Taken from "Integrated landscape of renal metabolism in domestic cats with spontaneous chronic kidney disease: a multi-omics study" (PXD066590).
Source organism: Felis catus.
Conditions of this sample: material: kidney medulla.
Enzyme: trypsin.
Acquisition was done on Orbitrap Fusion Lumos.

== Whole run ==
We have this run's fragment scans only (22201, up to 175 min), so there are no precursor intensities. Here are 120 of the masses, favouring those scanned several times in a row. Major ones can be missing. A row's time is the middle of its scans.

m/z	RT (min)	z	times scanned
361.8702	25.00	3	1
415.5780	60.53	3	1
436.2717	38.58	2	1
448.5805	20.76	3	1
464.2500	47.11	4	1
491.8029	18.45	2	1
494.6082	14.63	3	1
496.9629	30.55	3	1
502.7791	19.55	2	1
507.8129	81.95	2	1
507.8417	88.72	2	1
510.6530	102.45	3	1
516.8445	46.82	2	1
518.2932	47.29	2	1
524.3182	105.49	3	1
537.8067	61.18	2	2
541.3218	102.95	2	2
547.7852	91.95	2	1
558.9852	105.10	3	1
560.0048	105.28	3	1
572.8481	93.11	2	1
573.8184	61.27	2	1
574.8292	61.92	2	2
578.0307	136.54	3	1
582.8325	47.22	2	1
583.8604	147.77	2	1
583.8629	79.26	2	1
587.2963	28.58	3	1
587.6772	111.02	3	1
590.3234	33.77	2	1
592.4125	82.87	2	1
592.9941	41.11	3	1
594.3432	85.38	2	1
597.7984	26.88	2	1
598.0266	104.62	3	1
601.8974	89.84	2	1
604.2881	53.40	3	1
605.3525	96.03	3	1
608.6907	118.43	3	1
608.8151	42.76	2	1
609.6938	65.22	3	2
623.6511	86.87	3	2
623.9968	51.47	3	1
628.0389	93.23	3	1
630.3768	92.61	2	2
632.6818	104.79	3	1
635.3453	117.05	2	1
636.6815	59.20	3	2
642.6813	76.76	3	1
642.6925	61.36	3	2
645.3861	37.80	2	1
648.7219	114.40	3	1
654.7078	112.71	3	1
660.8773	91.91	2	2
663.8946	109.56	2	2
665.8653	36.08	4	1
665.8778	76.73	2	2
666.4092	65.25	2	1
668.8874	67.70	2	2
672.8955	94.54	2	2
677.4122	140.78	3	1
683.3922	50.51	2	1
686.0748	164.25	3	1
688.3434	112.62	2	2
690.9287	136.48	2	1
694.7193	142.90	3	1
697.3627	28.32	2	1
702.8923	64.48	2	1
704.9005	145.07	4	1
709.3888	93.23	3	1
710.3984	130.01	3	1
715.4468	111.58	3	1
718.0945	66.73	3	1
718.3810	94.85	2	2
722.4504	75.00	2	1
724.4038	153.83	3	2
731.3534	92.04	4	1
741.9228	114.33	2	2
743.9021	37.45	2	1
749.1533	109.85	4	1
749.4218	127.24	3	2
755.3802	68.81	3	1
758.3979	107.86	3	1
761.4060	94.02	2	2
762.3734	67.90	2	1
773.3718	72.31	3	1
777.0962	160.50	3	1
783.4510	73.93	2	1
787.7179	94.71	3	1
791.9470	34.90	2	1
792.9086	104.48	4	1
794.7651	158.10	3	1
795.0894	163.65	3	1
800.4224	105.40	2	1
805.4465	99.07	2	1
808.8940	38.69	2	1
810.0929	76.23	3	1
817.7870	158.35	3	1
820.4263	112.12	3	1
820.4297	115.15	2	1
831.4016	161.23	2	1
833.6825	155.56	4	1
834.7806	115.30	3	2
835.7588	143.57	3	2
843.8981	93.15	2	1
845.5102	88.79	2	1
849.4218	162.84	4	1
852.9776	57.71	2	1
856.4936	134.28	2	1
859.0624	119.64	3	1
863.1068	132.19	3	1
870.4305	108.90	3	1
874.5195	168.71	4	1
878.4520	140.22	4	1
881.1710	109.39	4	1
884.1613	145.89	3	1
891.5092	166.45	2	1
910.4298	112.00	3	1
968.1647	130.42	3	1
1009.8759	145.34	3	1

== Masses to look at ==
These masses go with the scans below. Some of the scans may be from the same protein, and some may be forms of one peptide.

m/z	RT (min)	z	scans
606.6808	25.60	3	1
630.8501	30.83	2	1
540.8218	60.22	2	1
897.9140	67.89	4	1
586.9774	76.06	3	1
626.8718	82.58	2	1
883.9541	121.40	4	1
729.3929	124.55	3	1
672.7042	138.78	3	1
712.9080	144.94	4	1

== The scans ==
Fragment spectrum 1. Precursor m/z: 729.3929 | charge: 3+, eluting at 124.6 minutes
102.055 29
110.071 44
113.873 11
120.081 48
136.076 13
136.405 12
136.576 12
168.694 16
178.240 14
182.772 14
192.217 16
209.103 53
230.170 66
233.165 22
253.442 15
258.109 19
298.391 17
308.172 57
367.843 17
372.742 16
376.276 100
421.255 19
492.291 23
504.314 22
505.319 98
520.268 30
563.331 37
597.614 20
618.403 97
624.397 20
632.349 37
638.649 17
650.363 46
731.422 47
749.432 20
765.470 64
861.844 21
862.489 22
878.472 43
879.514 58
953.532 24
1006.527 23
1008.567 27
Explained peaks: E immonium = 102.055, H immonium = 110.071, F immonium = 120.081, b2 = 209.103, tag ion = 230.170, int EQ = 258.109, b3 = 308.172, y1 = 376.276, b4 = 421.255, b5 = 492.291, y2 = 505.319, b6 = 563.331, y3 = 618.403, b7-H2O = 632.349, b7 = 650.363, b8-H2O = 731.422, b8 = 749.432, y4 = 765.470, y5-NH3 = 862.489, b9 = 878.472, y5 = 879.514, b10 = 1006.527, y6 = 1008.567
ID: AHVLAASVEQATENFLEK[+229.1629] [0.99]

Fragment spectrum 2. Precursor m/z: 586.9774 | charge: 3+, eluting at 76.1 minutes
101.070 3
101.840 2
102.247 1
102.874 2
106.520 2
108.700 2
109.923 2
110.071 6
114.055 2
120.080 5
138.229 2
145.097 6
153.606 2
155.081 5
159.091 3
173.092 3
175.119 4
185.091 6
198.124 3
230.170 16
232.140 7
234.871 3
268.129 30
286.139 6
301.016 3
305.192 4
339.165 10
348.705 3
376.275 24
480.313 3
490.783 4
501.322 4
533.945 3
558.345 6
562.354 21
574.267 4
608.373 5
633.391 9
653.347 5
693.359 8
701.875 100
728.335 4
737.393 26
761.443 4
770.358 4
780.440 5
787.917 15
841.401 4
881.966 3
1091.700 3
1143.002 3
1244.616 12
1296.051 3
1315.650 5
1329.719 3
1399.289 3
Explained peaks: Q immonium = 101.070, b1 = 114.055, int AT-CO = 145.097, int AT-H2O = 155.081, W immonium = 159.091, int AT = 173.092, b2 = 185.091, tag ion = 230.170, b3-H2O = 268.129, b3 = 286.139, b4-H2O = 339.165, y1 = 376.275, y2 = 562.354, y3 = 633.391, y8^2+ = 653.347, y9-NH3^2+ = 693.359, y9^2+ = 701.875, y10^2+ = 737.393, y4 = 761.443, int PLRDC[+57.0215]Q = 770.358, y11^2+ = 787.917
ID: [+42.0106]-AATAPLRDC[+57.0215]QAWK[+229.1629] [0.99]

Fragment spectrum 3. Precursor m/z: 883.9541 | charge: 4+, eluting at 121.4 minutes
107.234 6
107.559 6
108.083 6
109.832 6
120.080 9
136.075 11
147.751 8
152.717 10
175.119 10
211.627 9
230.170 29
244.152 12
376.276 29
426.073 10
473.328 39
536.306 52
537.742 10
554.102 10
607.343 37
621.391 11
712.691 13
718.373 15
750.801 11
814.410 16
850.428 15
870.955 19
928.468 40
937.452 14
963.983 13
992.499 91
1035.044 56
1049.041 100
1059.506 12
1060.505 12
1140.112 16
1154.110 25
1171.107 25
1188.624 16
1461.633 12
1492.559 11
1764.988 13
Explained peaks: tag ion = 230.170, y1 = 376.276, y2 = 536.306, y3 = 607.343, y4-H2O = 718.373, y5 = 850.428, b13^2+ = 870.955, b14^2+ = 928.468, y6 = 937.452, b15^2+ = 963.983, b16^2+ = 992.499, b17^2+ = 1049.041, b19^2+ = 1154.110, b20-H2O^2+ = 1188.624
ID: [+42.0106]-AATAPLRDC[+57.0215]QAWK[+229.1629]DAGLPLSTTSNEAC[+57.0215]K[+229.1629] [0.90]

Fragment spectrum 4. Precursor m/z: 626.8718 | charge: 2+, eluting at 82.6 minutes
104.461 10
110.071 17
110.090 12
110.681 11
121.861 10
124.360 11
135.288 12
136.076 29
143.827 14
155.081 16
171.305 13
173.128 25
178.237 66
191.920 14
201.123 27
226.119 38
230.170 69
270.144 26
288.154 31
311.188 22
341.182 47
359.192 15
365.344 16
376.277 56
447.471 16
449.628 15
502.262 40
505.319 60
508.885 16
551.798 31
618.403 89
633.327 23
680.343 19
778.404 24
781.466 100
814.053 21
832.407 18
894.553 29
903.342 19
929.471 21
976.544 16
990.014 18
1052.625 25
Explained peaks: Y immonium = 136.076, a2 = 173.128, b2 = 201.123, tag ion = 230.170, b3-H2O = 270.144, b3 = 288.154, b4-H2O = 341.182, b4 = 359.192, y1 = 376.277, y2 = 505.319, y3 = 618.403, y4 = 781.466, y5 = 894.553, y7 = 1052.625
ID: SLSAIYLEK[+229.1629] [0.99]

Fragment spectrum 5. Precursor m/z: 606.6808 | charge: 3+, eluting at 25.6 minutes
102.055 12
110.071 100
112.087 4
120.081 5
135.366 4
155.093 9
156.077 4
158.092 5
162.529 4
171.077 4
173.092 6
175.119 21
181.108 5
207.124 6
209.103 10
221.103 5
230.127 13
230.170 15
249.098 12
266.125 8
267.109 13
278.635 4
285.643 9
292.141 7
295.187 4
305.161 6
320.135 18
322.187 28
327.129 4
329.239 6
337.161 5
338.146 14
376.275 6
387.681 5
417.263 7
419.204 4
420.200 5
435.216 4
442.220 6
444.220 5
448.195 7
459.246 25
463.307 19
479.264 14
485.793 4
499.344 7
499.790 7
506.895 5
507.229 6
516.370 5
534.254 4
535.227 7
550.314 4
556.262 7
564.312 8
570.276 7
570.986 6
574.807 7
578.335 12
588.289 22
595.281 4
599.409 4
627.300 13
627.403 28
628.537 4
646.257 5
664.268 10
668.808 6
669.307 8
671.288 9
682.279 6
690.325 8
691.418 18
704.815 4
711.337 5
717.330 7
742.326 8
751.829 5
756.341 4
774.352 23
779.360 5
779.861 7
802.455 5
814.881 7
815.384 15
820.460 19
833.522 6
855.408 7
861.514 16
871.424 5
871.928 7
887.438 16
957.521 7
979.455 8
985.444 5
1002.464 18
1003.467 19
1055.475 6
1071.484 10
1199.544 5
Explained peaks: E immonium = 102.055, H immonium = 110.071, tag ion = 230.170, b1 = 329.239, y1 = 376.275, int GQPH = 420.200, y2 = 463.307, y6^2+ = 479.264, b3 = 499.344, b7^2+ = 499.790, b8^2+ = 564.312, y3 = 578.335, a4 = 599.409, b4 = 627.403, y4 = 691.418, y5-H2O = 802.455, y5 = 820.460, a6 = 833.522, b6 = 861.514, y6 = 957.521
ID: [+229.1629]-VLGQPHHELDSK[+229.1629] [0.99]

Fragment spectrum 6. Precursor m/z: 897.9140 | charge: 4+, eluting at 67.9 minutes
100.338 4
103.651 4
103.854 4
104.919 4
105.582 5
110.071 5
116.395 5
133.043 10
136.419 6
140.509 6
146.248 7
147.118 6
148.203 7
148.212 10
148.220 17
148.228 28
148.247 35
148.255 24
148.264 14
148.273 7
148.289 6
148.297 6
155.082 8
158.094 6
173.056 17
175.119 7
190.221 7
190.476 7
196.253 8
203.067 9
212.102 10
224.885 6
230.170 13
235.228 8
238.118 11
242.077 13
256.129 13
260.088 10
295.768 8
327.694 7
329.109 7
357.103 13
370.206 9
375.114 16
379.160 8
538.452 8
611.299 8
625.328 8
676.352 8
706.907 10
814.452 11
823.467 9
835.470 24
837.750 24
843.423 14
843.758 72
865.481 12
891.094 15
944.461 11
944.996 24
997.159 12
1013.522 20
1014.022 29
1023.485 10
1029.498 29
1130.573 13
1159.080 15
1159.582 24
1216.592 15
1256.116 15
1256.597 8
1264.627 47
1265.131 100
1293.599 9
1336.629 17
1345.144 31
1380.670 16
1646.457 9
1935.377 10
Explained peaks: no assignments
ID: no peptide assigned

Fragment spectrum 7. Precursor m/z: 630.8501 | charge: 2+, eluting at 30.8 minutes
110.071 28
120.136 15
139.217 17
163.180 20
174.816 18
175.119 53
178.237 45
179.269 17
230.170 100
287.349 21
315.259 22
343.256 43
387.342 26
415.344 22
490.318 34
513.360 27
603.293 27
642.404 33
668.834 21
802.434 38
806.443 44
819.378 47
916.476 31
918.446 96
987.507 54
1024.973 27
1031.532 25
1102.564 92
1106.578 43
Explained peaks: y1 = 175.119, tag ion = 230.170, a1 = 315.259, b1 = 343.256, b3 = 513.360, b4 = 642.404, b5 = 802.434, y7 = 819.378, b6 = 916.476, y8 = 918.446, b7 = 987.507
ID: [+229.1629]-IVAEC[+57.0215]NAVR [0.99]

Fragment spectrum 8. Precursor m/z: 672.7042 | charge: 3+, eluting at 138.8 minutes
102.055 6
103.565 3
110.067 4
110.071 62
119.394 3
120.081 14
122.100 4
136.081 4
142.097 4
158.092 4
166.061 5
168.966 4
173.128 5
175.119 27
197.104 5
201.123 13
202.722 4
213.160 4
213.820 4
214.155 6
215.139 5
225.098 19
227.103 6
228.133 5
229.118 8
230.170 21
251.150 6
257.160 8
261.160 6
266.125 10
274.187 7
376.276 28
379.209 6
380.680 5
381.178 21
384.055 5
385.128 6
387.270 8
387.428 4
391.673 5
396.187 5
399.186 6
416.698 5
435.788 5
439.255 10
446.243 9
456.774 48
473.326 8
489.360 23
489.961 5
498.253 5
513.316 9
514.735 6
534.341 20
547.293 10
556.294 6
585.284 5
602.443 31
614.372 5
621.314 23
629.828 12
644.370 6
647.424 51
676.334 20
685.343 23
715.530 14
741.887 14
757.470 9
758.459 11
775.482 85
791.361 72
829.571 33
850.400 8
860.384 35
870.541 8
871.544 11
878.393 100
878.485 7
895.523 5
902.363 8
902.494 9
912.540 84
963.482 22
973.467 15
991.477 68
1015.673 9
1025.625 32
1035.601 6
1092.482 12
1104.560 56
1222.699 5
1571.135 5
Explained peaks: E immonium = 102.055, H immonium = 110.071, F immonium = 120.081, y1-NH3 = 158.092, int SI-CO = 173.128, y1 = 175.119, int SI = 201.123, int IV = 213.160, tag ion = 230.170, int LH = 251.150, y2-NH3 = 257.160, int LF = 261.160, int HQ = 266.125, y2 = 274.187, int LHQ = 379.209, y3 = 387.270, b2 = 446.243, y7^2+ = 456.774, y8^2+ = 513.316, y4 = 534.341, b3 = 547.293, b9^2+ = 621.314, y5 = 647.424, b4 = 676.334, b10^2+ = 685.343, b11^2+ = 741.887, y6-NH3 = 758.459, y6 = 775.482, b5 = 791.361, a6 = 850.400, b6-H2O = 860.384, b6 = 878.393, y7 = 912.540, a7 = 963.482, b7-H2O = 973.467, b7 = 991.477, y8 = 1025.625, b8 = 1104.560
ID: [+229.1629]-SETEDSILHQLFIVR [0.99]

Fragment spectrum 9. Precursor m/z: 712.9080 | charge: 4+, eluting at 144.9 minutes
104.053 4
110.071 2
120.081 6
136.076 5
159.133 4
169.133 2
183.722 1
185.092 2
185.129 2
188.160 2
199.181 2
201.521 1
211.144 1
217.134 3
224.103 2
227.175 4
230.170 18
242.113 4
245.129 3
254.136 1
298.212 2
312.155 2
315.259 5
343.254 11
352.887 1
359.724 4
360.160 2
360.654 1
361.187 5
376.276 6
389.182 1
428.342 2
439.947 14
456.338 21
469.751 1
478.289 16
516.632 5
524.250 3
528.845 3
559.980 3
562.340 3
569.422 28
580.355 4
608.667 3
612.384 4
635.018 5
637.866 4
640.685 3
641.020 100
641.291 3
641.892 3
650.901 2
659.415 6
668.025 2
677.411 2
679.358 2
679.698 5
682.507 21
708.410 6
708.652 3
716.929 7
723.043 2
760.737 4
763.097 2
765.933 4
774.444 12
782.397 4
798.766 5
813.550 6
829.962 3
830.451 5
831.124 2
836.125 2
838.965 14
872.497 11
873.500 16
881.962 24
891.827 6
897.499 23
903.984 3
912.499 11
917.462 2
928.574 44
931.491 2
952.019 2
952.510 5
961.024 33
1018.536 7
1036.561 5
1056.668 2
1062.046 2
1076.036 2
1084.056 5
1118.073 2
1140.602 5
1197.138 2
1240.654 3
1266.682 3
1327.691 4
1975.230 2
Explained peaks: M immonium = 104.053, F immonium = 120.081, int II-CO = 199.181, int PF-CO = 217.134, int II = 227.175, tag ion = 230.170, int PF = 245.129, a1 = 315.259, b1 = 343.254, y4^2+ = 359.724, int LMD = 360.160, y1 = 376.276, a2 = 428.342, y7^3+ = 439.947, b2 = 456.338, y8^3+ = 478.289, y9^3+ = 516.632, y3 = 562.340, b3 = 569.422, y11^3+ = 608.667, y12^3+ = 641.020, y7-NH3^2+ = 650.901, y7^2+ = 659.415, y13^3+ = 679.358, y13^3+ iso1 = 679.698, b4 = 682.507, precursor-H2O^4+ = 708.410, precursor-NH3^4+ = 708.652, y8^2+ = 716.929, y14^3+ = 723.043, y15^3+ = 760.737, b15^3+ = 763.097, y9-NH3^2+ = 765.933, y9^2+ = 774.444, b5 = 813.550, y10-H2O^2+ = 829.962, y5-NH3 = 830.451, y17^3+ = 836.125, y10^2+ = 838.965, y11-NH3^2+ = 903.984, y11^2+ = 912.499, b6 = 928.574, y12-H2O^2+ = 952.019, y12-NH3^2+ = 952.510, y12^2+ = 961.024, y13^2+ = 1018.536, y14^2+ = 1084.056, y15^2+ = 1140.602, y16^2+ = 1197.138
ID: [+229.1629]-LIILMDPFEDDLK[+229.1629]ERGEK[+229.1629] [0.99]

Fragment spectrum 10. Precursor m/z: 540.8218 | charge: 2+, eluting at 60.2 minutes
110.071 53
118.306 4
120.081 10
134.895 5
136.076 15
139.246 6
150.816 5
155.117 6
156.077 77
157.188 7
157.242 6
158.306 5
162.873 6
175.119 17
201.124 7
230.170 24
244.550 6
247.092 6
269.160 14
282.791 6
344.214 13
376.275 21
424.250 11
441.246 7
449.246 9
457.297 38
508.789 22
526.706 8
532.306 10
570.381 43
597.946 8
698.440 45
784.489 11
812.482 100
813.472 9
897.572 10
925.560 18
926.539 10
Explained peaks: H immonium = 110.071, y1 = 156.077, tag ion = 230.170, y2 = 269.160, b1 = 344.214, b2 = 457.297, precursor-NH3^2+ = 532.306, b3 = 570.381, b4 = 698.440, a5 = 784.489, b5 = 812.482, a6 = 897.572, b6 = 925.560
ID: [+229.1629]-NLLQNIH [0.99]

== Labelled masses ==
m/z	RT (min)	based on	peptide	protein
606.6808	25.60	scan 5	[+229.1629]-VLGQPHHELDSK[+229.1629]	MSI2
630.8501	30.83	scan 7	[+229.1629]-IVAEC[+57.0215]NAVR	CTNNA1
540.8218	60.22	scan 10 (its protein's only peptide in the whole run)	[+229.1629]-NLLQNIH	ERO1A (rests on one peptide)
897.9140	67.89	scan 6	not assigned	-
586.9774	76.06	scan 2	[+42.0106]-AATAPLRDC[+57.0215]QAWK[+229.1629]	TTC38
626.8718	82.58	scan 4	SLSAIYLEK[+229.1629]	PYGM
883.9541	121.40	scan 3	[+42.0106]-AATAPLRDC[+57.0215]QAWK[+229.1629]DAGLPLSTTSNEAC[+57.0215]K[+229.1629]	TTC38
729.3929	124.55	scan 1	AHVLAASVEQATENFLEK[+229.1629]	CTNNA1
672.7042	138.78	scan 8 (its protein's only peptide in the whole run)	[+229.1629]-SETEDSILHQLFIVR	APPL1 (rests on one peptide)
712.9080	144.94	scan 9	[+229.1629]-LIILMDPFEDDLK[+229.1629]ERGEK[+229.1629]	ACSL5

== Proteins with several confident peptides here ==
- Scans 1 and 7: 2 peptides of Catenin alpha 1 (CTNNA1, A0ABI7ZCV9). These scans cover residues 58-75 and 355-363 of its 928 residues.
- Scans 2 and 3: 2 peptides of Tetratricopeptide repeat protein 38 (TTC38, A0ABI8A2M0). These scans cover residues 2-29 of its 429 residues.